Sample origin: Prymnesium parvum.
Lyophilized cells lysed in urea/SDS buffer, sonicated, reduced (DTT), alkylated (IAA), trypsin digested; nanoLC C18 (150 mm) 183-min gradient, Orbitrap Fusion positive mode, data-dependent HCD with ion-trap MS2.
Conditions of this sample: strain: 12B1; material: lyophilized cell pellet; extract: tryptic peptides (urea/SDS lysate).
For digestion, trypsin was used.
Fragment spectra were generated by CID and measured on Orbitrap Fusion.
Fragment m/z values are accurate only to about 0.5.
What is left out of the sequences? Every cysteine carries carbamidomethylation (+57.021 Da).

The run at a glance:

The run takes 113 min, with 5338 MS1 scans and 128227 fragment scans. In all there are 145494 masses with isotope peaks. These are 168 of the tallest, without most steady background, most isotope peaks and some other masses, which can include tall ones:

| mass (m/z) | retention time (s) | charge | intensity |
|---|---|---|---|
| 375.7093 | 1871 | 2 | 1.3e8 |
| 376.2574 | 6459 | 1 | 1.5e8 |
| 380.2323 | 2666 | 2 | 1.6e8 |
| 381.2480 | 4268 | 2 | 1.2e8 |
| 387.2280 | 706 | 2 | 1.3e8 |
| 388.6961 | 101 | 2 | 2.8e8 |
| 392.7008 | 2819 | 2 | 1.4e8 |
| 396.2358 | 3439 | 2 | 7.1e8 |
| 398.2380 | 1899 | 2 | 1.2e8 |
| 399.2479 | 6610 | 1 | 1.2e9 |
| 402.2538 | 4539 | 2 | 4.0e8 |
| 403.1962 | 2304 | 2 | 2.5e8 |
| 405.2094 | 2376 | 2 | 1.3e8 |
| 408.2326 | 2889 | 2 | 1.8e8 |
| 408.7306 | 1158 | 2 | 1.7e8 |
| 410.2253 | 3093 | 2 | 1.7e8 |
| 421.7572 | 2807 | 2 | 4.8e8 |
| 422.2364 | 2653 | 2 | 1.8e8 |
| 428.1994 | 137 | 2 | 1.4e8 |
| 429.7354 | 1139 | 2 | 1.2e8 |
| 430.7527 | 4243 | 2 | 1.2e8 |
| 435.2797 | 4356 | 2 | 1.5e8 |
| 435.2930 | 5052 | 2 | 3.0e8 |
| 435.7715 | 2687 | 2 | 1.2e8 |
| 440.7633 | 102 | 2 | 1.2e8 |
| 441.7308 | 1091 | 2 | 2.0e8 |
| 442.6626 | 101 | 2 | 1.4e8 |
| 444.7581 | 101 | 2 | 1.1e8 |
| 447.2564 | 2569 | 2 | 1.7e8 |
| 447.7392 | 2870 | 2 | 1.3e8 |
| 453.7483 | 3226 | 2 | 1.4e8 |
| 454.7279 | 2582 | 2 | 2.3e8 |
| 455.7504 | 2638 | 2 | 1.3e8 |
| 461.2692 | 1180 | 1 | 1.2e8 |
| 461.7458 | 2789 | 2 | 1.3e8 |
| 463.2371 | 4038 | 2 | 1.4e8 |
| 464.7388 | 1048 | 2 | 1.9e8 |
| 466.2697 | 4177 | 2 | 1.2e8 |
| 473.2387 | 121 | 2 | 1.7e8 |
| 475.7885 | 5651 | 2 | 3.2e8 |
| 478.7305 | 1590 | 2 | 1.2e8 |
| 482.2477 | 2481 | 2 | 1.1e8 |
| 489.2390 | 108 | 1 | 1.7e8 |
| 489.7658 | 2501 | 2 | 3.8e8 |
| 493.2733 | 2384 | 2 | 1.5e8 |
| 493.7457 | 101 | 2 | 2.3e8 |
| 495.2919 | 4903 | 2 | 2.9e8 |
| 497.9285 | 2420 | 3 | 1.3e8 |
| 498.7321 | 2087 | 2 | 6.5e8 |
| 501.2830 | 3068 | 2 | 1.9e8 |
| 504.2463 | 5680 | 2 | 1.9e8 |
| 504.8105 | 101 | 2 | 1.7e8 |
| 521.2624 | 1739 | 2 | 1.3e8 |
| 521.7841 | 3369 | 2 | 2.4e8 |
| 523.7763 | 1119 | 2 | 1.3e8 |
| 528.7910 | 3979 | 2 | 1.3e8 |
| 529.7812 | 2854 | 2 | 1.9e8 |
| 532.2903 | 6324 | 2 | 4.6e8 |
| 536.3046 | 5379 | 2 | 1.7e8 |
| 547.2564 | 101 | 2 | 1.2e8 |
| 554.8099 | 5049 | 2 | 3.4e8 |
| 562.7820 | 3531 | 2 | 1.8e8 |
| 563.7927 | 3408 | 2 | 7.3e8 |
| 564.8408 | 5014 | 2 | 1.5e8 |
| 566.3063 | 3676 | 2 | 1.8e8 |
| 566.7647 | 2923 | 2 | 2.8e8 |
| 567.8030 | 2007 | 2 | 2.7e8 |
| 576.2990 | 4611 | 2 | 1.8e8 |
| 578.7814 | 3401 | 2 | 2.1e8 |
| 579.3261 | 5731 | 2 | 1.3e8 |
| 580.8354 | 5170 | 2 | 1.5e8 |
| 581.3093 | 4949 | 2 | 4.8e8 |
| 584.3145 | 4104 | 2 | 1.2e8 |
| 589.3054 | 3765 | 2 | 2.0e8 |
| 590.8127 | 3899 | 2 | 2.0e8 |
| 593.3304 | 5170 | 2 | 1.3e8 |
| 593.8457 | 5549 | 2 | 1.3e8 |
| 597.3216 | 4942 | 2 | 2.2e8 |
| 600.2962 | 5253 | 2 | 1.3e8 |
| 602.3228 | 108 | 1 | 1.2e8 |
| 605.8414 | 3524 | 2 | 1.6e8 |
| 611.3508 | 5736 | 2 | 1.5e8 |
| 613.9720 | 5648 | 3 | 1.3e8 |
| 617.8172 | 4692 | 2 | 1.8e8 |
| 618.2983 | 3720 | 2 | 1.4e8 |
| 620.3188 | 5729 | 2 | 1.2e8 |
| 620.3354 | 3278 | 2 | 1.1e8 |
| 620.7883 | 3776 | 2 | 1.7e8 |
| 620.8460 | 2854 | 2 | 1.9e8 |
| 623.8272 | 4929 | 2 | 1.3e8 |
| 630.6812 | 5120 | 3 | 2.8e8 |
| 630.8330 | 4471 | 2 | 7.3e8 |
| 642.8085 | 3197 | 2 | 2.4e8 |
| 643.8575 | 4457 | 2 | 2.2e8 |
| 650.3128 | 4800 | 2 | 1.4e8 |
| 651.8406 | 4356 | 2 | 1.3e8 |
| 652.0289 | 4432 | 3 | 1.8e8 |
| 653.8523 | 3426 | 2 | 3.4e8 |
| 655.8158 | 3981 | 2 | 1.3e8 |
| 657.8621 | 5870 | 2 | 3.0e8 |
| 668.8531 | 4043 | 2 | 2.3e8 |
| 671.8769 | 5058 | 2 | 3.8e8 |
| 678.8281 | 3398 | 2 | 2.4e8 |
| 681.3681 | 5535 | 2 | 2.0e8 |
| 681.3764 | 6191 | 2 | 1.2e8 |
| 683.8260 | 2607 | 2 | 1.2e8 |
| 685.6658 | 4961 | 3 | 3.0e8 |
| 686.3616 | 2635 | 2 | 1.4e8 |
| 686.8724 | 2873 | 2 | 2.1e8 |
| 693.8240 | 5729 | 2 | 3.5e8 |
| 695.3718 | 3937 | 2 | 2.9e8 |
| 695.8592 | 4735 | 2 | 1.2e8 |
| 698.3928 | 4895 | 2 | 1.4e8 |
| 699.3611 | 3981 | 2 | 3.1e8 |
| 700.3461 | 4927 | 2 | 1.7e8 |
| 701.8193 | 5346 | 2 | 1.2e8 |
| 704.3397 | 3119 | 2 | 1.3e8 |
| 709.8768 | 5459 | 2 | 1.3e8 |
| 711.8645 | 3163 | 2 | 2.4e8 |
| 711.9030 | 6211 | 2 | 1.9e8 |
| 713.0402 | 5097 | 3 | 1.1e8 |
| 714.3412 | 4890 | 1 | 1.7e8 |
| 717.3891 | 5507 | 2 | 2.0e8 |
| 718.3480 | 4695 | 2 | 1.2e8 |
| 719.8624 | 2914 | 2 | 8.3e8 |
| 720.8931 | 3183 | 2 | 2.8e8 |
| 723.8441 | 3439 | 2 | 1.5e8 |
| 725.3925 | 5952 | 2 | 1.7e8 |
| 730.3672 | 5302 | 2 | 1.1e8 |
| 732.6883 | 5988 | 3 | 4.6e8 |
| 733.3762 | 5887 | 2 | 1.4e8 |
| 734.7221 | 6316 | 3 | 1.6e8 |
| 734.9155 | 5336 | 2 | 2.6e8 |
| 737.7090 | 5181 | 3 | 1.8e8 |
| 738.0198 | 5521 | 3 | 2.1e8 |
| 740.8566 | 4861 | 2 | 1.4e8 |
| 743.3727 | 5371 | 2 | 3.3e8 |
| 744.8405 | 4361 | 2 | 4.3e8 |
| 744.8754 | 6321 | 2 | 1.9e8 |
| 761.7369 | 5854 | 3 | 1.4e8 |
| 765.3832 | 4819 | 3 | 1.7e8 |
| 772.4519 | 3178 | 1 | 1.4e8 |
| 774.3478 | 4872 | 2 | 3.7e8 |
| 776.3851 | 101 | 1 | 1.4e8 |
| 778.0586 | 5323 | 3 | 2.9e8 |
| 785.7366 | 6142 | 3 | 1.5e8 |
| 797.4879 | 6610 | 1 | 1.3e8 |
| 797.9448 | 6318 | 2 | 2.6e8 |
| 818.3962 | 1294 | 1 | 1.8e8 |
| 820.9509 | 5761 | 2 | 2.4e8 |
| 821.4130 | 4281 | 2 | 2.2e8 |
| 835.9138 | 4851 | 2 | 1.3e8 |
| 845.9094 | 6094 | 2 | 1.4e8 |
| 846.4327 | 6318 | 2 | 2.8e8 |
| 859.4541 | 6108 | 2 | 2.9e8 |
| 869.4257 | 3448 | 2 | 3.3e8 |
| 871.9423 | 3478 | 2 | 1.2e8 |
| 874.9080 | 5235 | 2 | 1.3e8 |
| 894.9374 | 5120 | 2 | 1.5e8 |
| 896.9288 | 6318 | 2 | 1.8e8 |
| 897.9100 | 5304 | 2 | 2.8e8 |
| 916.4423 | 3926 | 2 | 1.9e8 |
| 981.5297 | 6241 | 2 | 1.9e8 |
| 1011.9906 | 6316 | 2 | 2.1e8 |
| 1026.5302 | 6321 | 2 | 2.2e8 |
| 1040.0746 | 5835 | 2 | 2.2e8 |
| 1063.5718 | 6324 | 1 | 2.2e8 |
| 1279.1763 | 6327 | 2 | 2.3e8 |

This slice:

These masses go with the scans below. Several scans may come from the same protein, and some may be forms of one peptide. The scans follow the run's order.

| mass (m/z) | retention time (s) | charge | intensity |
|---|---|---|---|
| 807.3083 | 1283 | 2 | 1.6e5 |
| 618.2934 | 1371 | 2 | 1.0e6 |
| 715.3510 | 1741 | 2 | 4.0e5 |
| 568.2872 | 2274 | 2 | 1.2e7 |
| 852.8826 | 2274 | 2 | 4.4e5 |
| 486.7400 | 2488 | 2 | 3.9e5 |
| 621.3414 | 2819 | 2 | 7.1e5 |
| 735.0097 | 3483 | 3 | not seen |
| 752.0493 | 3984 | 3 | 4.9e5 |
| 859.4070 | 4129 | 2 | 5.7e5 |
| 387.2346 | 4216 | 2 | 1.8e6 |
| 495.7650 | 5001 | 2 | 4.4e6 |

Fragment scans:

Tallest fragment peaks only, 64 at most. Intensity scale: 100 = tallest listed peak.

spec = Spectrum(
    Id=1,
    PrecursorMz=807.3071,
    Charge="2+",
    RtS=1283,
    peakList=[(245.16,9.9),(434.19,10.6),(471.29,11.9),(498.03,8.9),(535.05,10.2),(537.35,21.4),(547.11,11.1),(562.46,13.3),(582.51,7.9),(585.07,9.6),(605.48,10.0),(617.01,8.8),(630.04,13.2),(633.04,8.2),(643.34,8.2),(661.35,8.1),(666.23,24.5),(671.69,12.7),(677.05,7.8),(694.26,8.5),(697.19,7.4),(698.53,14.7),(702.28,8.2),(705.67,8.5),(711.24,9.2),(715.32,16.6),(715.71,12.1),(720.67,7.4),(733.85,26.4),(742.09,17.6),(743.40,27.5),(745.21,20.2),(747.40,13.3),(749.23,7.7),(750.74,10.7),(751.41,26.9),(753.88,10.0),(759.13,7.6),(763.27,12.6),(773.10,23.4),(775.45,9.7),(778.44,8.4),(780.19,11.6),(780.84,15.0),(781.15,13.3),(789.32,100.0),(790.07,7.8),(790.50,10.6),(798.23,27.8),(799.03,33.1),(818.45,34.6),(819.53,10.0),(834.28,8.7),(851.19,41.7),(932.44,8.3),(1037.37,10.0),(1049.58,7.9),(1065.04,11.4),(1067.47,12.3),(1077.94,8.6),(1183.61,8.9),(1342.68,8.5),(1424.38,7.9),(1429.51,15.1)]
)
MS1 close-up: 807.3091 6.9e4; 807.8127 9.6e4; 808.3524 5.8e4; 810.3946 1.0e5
Matches:
* IASCDTDANECDSR | 99%
Protein: ubiquitinyl hydrolase 1 (AB1Y20_019635, A0AB34JUM4)
Fragment assignments: {"851.19": "y7", "798.23": "precursor-H2O²⁺", "666.23": "y5", "537.35": "y4", "745.21": "b7-H2O", "715.32": "y12²⁺", "1429.51": "y12", "671.69": "y11²⁺", "763.27": "b7", "1067.47": "y9", "780.19": "y6", "547.11": "b5", "750.74": "y13²⁺", "245.16": "y2-NH3", "834.28": "b8"}

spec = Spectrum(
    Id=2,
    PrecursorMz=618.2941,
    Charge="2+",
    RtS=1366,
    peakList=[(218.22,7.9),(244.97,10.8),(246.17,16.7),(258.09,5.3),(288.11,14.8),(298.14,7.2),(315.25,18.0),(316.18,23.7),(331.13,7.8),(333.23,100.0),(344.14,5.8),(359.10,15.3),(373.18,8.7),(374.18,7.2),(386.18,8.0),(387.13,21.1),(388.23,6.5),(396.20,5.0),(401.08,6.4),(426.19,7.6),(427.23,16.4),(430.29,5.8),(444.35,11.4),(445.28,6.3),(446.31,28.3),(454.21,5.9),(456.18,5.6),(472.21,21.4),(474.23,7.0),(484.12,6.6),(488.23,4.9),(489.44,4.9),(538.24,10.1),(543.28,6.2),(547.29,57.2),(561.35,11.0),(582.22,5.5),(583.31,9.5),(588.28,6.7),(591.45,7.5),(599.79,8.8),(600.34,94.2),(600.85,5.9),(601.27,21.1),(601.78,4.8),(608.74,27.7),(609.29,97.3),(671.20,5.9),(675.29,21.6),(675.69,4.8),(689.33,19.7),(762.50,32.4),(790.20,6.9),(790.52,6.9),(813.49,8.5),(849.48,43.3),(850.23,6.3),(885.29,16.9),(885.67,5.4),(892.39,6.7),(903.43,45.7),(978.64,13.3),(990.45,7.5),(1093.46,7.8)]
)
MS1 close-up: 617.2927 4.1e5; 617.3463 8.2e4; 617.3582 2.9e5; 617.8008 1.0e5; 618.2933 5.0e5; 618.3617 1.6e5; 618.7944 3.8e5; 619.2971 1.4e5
Matches:
* AADESSQTLSAR | 99%
Protein: Uncharacterized protein (AB1Y20_003400, A0AB34JCX5)
Fragment assignments: {"333.23": "y3", "609.29": "precursor-H2O²⁺", "547.29": "y5 or y10²⁺", "903.43": "b9", "849.48": "y8", "762.50": "y7", "446.31": "y4", "316.18": "y3-NH3", "675.29": "y6", "387.13": "b4", "689.33": "b7", "315.25": "y3-H2O", "246.17": "y2", "359.10": "a4", "978.64": "y9", "561.35": "b6", "538.24": "y10-H2O²⁺", "1093.46": "y10", "990.45": "b10", "474.23": "b5", "388.23": "b4 isotope", "543.28": "b6-H2O", "671.20": "b7-H2O", "456.18": "b5-H2O", "258.09": "b3"}

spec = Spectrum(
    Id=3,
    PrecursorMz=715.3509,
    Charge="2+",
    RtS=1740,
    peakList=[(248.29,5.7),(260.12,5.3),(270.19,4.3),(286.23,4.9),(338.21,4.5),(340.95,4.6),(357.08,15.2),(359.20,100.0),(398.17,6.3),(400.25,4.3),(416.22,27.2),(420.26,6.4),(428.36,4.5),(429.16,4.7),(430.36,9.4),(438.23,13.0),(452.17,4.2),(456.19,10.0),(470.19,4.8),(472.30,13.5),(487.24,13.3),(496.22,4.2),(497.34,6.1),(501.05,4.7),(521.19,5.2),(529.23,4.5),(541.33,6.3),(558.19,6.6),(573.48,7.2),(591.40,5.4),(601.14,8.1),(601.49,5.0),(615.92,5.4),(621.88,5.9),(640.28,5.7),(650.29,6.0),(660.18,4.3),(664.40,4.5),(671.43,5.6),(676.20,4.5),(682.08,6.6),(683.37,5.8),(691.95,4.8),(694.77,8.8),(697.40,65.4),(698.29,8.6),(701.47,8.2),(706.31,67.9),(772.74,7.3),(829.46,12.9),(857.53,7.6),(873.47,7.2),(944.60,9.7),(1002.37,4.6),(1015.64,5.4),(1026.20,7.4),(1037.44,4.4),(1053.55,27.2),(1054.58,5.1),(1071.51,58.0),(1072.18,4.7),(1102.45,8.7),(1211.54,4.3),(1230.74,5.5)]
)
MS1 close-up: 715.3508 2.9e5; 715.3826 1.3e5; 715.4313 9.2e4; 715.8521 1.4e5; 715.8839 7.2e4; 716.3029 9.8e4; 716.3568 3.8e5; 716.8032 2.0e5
Matches:
* AQQSADGAQTLPSR | 99%
Protein: PPM-type phosphatase domain-containing protein (AB1Y20_009775, A0AB34K4W7)
Fragment assignments: {"359.20": "y3", "706.31": "precursor-H2O²⁺", "1071.51": "b11", "1053.55": "b11-H2O", "472.30": "y4", "829.46": "y8", "944.60": "y9", "1102.45": "y11", "701.47": "y6", "601.14": "b6", "857.53": "b9", "573.48": "y5", "398.17": "b4-NH3", "683.37": "y6-H2O", "640.28": "b7-H2O", "1230.74": "y12", "1015.64": "y10", "615.92": "y12²⁺"}

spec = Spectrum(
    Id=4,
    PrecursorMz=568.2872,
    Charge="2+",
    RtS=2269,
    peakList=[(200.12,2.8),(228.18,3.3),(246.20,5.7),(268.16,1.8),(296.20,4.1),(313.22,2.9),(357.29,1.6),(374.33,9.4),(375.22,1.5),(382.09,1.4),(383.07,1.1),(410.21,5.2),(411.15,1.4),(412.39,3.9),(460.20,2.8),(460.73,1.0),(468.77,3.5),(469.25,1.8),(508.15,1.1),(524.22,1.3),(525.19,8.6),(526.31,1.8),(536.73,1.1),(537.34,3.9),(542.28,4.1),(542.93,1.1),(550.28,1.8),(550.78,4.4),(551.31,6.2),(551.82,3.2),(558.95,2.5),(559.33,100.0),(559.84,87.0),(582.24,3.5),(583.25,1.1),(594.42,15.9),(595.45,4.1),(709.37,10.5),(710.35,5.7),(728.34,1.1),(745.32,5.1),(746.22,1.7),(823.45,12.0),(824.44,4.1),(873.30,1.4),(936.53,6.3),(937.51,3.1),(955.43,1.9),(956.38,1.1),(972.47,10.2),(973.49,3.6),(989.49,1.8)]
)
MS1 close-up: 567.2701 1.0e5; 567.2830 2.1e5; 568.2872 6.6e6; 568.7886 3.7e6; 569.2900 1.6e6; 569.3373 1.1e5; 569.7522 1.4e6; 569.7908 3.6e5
Matches: not identified

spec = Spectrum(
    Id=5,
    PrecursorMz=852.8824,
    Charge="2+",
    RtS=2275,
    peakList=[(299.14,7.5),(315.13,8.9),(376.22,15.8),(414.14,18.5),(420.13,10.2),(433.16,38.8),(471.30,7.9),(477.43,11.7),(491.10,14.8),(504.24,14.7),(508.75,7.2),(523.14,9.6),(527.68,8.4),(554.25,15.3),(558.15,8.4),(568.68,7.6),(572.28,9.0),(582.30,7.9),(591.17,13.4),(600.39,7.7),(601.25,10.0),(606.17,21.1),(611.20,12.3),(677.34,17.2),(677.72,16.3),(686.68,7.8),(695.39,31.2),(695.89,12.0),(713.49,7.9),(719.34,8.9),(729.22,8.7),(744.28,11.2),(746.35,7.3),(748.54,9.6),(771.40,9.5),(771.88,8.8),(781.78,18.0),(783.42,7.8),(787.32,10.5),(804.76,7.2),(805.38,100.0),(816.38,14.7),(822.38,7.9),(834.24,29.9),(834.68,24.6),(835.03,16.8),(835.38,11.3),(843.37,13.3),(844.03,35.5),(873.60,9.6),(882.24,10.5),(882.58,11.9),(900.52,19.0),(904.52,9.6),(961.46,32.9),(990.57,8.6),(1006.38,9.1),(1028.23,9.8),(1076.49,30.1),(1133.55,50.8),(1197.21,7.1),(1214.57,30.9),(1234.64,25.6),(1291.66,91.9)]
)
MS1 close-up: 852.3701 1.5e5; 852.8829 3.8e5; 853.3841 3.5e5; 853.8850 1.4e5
Matches:
* AADGVGTGDGVGAADGDATK | 99%
Protein: PPM-type phosphatase domain-containing protein (AB1Y20_009775, A0AB34K4W7)
Fragment assignments: {"805.38": "y9", "1291.66": "y15", "1133.55": "y13", "844.03": "precursor-H2O²⁺", "961.46": "y11", "1214.57": "b15", "1076.49": "y12", "1234.64": "y14", "606.17": "y6", "900.52": "b11", "414.14": "b5", "677.34": "y7", "554.25": "b7-H2O", "491.10": "y5", "611.20": "b8-H2O", "695.89": "y16²⁺", "744.28": "b9", "787.32": "y9-H2O", "601.25": "a8", "748.54": "y8", "904.52": "y10", "572.28": "b7", "315.13": "b4", "471.30": "b6", "783.42": "b10-H2O"}

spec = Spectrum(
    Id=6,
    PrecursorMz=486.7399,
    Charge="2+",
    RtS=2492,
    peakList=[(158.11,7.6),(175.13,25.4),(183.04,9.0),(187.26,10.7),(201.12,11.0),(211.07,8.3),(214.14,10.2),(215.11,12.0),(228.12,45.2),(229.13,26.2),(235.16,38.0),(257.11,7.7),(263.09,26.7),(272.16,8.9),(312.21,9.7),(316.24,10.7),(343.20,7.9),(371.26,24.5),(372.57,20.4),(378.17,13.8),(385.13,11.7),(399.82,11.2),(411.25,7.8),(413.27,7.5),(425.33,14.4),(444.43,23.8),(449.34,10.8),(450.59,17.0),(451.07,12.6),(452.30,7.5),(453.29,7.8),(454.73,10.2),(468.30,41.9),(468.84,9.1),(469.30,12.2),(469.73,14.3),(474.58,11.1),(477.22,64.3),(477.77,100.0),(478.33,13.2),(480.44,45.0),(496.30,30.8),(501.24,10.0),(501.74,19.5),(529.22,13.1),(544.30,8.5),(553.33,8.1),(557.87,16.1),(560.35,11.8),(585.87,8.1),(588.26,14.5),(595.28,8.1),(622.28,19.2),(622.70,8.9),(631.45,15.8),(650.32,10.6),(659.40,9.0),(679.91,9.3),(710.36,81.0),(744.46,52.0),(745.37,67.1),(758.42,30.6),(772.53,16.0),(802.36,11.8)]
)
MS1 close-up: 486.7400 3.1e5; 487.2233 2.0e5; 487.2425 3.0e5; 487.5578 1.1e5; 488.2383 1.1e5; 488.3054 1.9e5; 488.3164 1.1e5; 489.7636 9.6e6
Matches:
* YVDVAYSR | 95%
Protein: ubiquitinyl hydrolase 1 (AB1Y20_019635, A0AB34JUM4)
Fragment assignments: {"477.77": "precursor-H2O²⁺", "710.36": "y6", "477.22": "b4", "235.16": "a2", "496.30": "y4", "263.09": "b2", "175.13": "y1", "425.33": "y3", "378.17": "b3", "595.28": "y5", "158.11": "y1-NH3"}

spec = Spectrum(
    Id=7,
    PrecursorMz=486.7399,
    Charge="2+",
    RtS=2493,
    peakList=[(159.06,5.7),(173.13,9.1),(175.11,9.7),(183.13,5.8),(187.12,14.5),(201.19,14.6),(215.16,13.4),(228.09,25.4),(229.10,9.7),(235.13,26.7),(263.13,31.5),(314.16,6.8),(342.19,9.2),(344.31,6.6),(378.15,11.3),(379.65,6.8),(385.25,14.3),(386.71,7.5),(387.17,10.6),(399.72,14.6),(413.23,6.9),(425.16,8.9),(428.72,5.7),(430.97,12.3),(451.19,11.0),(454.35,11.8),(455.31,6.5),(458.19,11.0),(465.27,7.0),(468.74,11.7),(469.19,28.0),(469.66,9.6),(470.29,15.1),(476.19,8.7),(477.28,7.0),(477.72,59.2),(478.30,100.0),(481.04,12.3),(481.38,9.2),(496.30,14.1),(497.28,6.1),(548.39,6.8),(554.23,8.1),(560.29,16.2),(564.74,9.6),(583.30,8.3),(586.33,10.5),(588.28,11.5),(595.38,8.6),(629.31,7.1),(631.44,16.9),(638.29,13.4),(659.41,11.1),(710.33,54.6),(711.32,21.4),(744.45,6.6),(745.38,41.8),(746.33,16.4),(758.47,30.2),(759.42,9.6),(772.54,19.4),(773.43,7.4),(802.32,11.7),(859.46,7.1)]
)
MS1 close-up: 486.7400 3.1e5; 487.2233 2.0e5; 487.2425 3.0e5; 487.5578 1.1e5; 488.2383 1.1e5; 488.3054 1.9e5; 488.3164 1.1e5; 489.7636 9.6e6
Same precursor as scan 6 and at about the same time. Shared peaks include that scan's b2, b3, y1, y3, y4, y5 and y6.
Matches:
* YVDVAYSR | 99%
Protein: ubiquitinyl hydrolase 1 (AB1Y20_019635, A0AB34JUM4)
Fragment assignments: {"477.72": "precursor-H2O²⁺", "710.33": "y6", "263.13": "b2", "235.13": "a2", "496.30": "y4", "378.15": "b3", "175.11": "y1", "425.16": "y3", "595.38": "y5", "548.39": "b5", "497.28": "y4 isotope"}

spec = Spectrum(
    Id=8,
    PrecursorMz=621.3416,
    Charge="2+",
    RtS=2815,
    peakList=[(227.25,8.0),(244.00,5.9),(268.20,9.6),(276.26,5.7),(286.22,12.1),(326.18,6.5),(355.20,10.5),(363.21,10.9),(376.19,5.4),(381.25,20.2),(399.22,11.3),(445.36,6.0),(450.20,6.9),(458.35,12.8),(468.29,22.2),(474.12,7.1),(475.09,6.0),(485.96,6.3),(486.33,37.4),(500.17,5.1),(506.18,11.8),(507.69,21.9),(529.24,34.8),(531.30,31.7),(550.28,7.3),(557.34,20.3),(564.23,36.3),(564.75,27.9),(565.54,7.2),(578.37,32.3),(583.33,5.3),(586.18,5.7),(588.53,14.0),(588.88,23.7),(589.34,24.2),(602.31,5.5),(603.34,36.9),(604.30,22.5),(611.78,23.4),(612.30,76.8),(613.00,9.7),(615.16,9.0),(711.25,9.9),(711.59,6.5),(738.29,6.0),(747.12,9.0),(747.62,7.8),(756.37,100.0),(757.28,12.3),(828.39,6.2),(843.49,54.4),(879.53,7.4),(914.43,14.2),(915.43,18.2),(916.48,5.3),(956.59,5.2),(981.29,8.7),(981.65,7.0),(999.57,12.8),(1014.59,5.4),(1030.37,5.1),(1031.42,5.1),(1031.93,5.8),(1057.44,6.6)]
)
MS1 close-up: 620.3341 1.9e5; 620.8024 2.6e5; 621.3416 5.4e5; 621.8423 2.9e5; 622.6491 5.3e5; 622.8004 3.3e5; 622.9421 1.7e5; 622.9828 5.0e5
Matches:
* AITLSPQPASTR | 99%
Protein: ubiquitinyl hydrolase 1 (AB1Y20_019635, A0AB34JUM4)
Fragment assignments: {"756.37": "y7", "612.30": "precursor-H2O²⁺", "843.49": "y8", "486.33": "b5", "529.24": "y10²⁺", "531.30": "y5", "468.29": "b5-H2O", "381.25": "b4-H2O", "458.35": "a5", "757.28": "y7 isotope", "286.22": "b3", "399.22": "b4", "363.21": "y3", "268.20": "b3-H2O", "879.53": "b9", "276.26": "y2", "583.33": "b6", "956.59": "y9"}

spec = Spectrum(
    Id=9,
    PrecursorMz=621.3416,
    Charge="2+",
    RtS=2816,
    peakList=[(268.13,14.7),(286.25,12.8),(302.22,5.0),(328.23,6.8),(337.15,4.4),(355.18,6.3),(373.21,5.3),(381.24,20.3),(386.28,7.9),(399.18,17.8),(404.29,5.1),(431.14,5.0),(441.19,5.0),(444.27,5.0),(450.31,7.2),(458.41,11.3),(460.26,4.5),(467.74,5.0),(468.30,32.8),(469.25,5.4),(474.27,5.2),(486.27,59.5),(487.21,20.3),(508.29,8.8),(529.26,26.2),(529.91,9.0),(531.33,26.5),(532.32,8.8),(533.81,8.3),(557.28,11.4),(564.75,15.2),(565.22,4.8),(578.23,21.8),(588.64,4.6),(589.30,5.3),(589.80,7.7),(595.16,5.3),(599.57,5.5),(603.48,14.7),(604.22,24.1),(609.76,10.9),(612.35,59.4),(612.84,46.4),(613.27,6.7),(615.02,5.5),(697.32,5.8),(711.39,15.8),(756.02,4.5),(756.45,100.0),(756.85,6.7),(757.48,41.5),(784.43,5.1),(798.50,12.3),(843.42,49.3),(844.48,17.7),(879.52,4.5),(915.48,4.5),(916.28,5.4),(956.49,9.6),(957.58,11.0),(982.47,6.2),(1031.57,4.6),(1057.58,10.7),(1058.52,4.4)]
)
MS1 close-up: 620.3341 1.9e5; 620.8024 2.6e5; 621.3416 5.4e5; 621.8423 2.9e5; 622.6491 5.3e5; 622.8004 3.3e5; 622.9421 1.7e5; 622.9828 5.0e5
The same precursor as scan 8 and at about the same time. Recurring here: that scan's b4, b5, b9, y5, y7, y8, y9 and y10²⁺.
Matches:
* AITLSPQPASTR | 99%
Protein: ubiquitinyl hydrolase 1 (AB1Y20_019635, A0AB34JUM4)
Fragment assignments: {"756.45": "y7", "486.27": "b5", "612.35": "precursor-H2O²⁺", "843.42": "y8", "468.30": "b5-H2O", "531.33": "y5", "529.26": "y10²⁺", "381.24": "b4-H2O", "487.21": "b5 isotope", "399.18": "b4", "844.48": "y8 isotope", "711.39": "b7", "268.13": "b3-H2O", "286.25": "b3", "458.41": "a5", "1057.58": "y10", "956.49": "y9", "532.32": "y5 isotope", "469.25": "b5-H2O isotope", "565.22": "b6-H2O", "879.52": "b9", "1058.52": "y10 isotope"}

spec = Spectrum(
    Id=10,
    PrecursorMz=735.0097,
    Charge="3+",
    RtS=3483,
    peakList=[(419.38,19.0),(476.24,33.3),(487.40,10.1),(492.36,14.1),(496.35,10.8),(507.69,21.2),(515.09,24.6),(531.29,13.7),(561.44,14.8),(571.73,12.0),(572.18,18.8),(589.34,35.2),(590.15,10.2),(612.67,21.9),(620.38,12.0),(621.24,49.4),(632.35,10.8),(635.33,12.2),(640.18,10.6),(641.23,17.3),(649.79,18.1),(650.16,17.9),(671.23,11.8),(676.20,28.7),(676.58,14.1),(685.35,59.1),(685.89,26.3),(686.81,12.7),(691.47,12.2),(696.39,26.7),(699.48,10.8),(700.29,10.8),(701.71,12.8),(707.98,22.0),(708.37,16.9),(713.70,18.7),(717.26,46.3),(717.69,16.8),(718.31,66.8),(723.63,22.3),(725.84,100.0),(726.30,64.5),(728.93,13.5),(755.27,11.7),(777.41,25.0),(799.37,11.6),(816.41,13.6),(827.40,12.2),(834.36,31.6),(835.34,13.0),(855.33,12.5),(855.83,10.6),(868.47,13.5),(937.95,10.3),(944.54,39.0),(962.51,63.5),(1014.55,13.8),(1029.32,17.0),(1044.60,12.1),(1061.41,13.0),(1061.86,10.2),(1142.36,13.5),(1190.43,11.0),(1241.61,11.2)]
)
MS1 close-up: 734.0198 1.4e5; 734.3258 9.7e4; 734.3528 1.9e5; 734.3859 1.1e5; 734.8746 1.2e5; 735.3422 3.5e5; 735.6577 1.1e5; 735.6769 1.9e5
Matches:
* SCELQHNCIVGAGTSIGNASK | 99%
Protein: Translation initiation factor eIF2B subunit epsilon (AB1Y20_011217, A0AB34IPG7)
Fragment assignments: {"962.51": "y11", "685.35": "b12²⁺", "621.24": "b10²⁺", "589.34": "y6", "476.24": "y5", "834.36": "y9", "777.41": "y8", "649.79": "b11²⁺", "1029.32": "b8 or b20²⁺", "531.29": "y12²⁺", "816.41": "y9-H2O", "835.34": "y9 isotope", "571.73": "b9²⁺", "755.27": "b6", "1241.61": "b10", "590.15": "y6 isotope"}

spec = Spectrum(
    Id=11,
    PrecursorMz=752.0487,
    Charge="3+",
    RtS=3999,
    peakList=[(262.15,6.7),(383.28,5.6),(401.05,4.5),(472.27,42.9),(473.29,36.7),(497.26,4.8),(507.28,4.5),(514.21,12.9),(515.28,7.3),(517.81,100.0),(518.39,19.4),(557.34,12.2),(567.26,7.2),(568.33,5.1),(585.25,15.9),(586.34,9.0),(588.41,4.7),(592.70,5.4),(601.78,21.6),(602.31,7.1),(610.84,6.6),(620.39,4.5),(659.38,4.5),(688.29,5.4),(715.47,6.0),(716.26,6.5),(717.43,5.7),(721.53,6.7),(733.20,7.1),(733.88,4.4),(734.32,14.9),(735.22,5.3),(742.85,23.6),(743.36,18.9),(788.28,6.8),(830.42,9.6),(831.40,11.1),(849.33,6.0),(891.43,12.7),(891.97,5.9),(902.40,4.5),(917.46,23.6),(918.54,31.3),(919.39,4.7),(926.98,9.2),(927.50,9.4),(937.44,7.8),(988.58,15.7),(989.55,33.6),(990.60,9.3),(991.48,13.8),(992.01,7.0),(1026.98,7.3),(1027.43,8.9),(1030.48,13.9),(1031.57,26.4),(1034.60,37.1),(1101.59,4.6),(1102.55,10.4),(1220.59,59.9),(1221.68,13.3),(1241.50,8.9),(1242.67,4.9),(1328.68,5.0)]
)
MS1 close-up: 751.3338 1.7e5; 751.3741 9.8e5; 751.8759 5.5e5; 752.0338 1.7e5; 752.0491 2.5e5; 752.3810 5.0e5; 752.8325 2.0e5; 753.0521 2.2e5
Matches:
* LDNHPSTPSISAPPSPVPTPSR | 60%
Protein: Uncharacterized protein (AB1Y20_003400, A0AB34JCX5), if the peptide is right
Fragment assignments: {"517.81": "y10²⁺", "1220.59": "b12", "1034.60": "y10", "1031.57": "b21-H2O²⁺", "742.85": "b15-NH3²⁺ or b15-H2O²⁺", "601.78": "b12-H2O²⁺", "1221.68": "b12 isotope", "557.34": "y5", "830.42": "y17-H2O²⁺", "937.44": "y9", "262.15": "y2", "610.84": "b12²⁺", "383.28": "b7²⁺", "659.38": "b13²⁺"}

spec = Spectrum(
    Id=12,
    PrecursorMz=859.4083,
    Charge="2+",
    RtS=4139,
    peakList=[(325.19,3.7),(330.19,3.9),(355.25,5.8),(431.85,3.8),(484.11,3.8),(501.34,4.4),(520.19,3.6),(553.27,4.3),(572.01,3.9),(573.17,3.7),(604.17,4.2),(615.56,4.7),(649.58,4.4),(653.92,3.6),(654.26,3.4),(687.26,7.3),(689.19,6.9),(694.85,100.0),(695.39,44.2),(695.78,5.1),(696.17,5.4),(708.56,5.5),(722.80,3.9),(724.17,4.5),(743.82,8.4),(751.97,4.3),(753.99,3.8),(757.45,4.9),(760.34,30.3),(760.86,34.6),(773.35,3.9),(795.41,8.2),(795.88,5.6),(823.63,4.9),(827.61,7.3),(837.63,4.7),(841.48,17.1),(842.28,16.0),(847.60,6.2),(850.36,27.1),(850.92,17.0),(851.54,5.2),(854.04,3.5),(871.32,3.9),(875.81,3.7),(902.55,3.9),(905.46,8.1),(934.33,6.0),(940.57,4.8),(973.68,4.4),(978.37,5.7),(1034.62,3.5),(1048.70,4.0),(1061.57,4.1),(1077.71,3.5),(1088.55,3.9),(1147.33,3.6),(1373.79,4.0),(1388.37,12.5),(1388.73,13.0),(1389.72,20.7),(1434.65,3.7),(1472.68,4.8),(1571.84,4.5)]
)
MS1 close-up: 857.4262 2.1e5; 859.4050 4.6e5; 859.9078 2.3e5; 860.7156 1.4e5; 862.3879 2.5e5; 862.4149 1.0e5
Matches:
* VVMPQEECDEAAIVK | 99%
Protein: PPM-type phosphatase domain-containing protein (AB1Y20_009775, A0AB34K4W7)
Fragment assignments: {"694.85": "y12²⁺", "760.34": "y13²⁺", "850.36": "precursor-H2O²⁺", "1388.73": "y12", "795.41": "b7-H2O", "905.46": "y8", "1472.68": "b13", "1571.84": "b14", "501.34": "y5", "1088.55": "b9", "330.19": "b3", "1034.62": "y9"}

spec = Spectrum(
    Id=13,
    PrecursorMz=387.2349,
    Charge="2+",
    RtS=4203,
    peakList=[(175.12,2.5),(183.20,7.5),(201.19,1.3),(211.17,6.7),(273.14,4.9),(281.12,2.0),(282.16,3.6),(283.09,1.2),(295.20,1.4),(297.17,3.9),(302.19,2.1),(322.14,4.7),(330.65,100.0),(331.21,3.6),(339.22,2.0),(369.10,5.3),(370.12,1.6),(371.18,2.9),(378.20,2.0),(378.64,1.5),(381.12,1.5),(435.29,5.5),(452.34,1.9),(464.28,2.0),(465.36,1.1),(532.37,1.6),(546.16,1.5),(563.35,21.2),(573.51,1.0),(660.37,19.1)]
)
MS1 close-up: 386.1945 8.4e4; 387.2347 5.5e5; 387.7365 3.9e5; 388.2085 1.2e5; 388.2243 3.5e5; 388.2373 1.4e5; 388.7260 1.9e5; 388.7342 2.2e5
Matches:
* LAGLPFR | 75%
* LPPPPPR | 10%
Different peptides fit this precursor.
Protein: ubiquitinyl hydrolase 1 (AB1Y20_019635, A0AB34JUM4), if the peptide is right
Fragment assignments, assuming the first: {"330.65": "y6²⁺", "660.37": "y6", "435.29": "b5-NH3", "322.14": "y2", "175.12": "y1"}

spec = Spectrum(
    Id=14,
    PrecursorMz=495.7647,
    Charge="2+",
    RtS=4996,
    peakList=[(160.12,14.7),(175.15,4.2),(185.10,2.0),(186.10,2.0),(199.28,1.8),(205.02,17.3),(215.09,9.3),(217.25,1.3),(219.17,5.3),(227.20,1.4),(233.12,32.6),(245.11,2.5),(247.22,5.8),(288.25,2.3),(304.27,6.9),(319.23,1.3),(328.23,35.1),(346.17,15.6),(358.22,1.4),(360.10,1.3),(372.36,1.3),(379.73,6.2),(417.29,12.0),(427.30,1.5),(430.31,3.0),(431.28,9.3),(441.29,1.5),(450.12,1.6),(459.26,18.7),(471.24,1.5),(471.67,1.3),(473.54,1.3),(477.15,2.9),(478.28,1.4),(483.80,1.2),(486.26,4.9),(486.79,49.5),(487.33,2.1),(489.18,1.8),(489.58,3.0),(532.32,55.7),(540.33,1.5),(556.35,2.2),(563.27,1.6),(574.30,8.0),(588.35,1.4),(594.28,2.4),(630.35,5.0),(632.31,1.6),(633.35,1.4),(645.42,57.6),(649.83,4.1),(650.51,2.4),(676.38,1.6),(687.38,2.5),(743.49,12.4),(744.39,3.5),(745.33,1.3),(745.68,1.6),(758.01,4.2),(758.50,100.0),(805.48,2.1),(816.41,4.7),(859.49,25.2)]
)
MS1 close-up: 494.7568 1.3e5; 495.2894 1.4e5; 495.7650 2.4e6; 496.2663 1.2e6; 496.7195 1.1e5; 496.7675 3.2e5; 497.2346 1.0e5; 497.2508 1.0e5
Matches:
* MTLLDIER | 99%
Protein: dihydrolipoyllysine-residue succinyltransferase (AB1Y20_022056, A0AB34JFR1)
Fragment assignments: {"758.50": "y6", "645.42": "y5", "532.32": "y4", "486.79": "precursor-H2O²⁺", "328.23": "b3-H2O", "233.12": "b2", "859.49": "y7", "459.26": "b4", "205.02": "a2", "346.17": "b3", "417.29": "y3", "215.09": "b2-H2O", "431.28": "a4", "574.30": "b5", "304.27": "y2", "379.73": "y6²⁺", "816.41": "b7", "175.15": "y1", "430.31": "y7²⁺", "687.38": "b6", "556.35": "b5-H2O"}

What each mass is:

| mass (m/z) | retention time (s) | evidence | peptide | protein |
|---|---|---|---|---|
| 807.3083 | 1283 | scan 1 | IASCDTDANECDSR | ubiquitinyl hydrolase 1 (A0AB34JUM4) |
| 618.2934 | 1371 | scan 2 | AADESSQTLSAR | Uncharacterized protein (A0AB34JCX5) |
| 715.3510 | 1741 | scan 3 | AQQSADGAQTLPSR | PPM-type phosphatase domain-containing protein (A0AB34K4W7) |
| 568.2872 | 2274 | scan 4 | unknown | - |
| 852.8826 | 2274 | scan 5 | AADGVGTGDGVGAADGDATK | PPM-type phosphatase domain-containing protein (A0AB34K4W7) |
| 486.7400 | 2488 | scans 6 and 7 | YVDVAYSR | ubiquitinyl hydrolase 1 (A0AB34JUM4) |
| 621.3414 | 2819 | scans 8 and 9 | AITLSPQPASTR | ubiquitinyl hydrolase 1 (A0AB34JUM4) |
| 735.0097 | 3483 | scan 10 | SCELQHNCIVGAGTSIGNASK | Translation initiation factor eIF2B subunit epsilon (A0AB34IPG7) |
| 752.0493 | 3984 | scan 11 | LDNHPSTPSISAPPSPVPTPSR (uncertain) | Uncharacterized protein (A0AB34JCX5), if the peptide is right |
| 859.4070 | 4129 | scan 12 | VVMPQEECDEAAIVK | PPM-type phosphatase domain-containing protein (A0AB34K4W7) |
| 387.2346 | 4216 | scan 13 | LAGLPFR (uncertain) | ubiquitinyl hydrolase 1 (A0AB34JUM4), if the peptide is right |
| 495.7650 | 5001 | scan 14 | MTLLDIER | dihydrolipoyllysine-residue succinyltransferase (A0AB34JFR1) |

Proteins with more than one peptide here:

- Scans 1, 6, 7, 8 and 9: 3 peptides of ubiquitinyl hydrolase 1 (AB1Y20_019635, A0AB34JUM4). These scans cover residues 4843-4850, 5616-5627 and 5749-5762 of its 6363 residues. Scan 13 may belong here too.
- Scans 3, 5 and 12: 3 peptides of PPM-type phosphatase domain-containing protein (AB1Y20_009775, A0AB34K4W7). These scans cover residues 82-101, 137-150 and 397-411 of its 860 residues.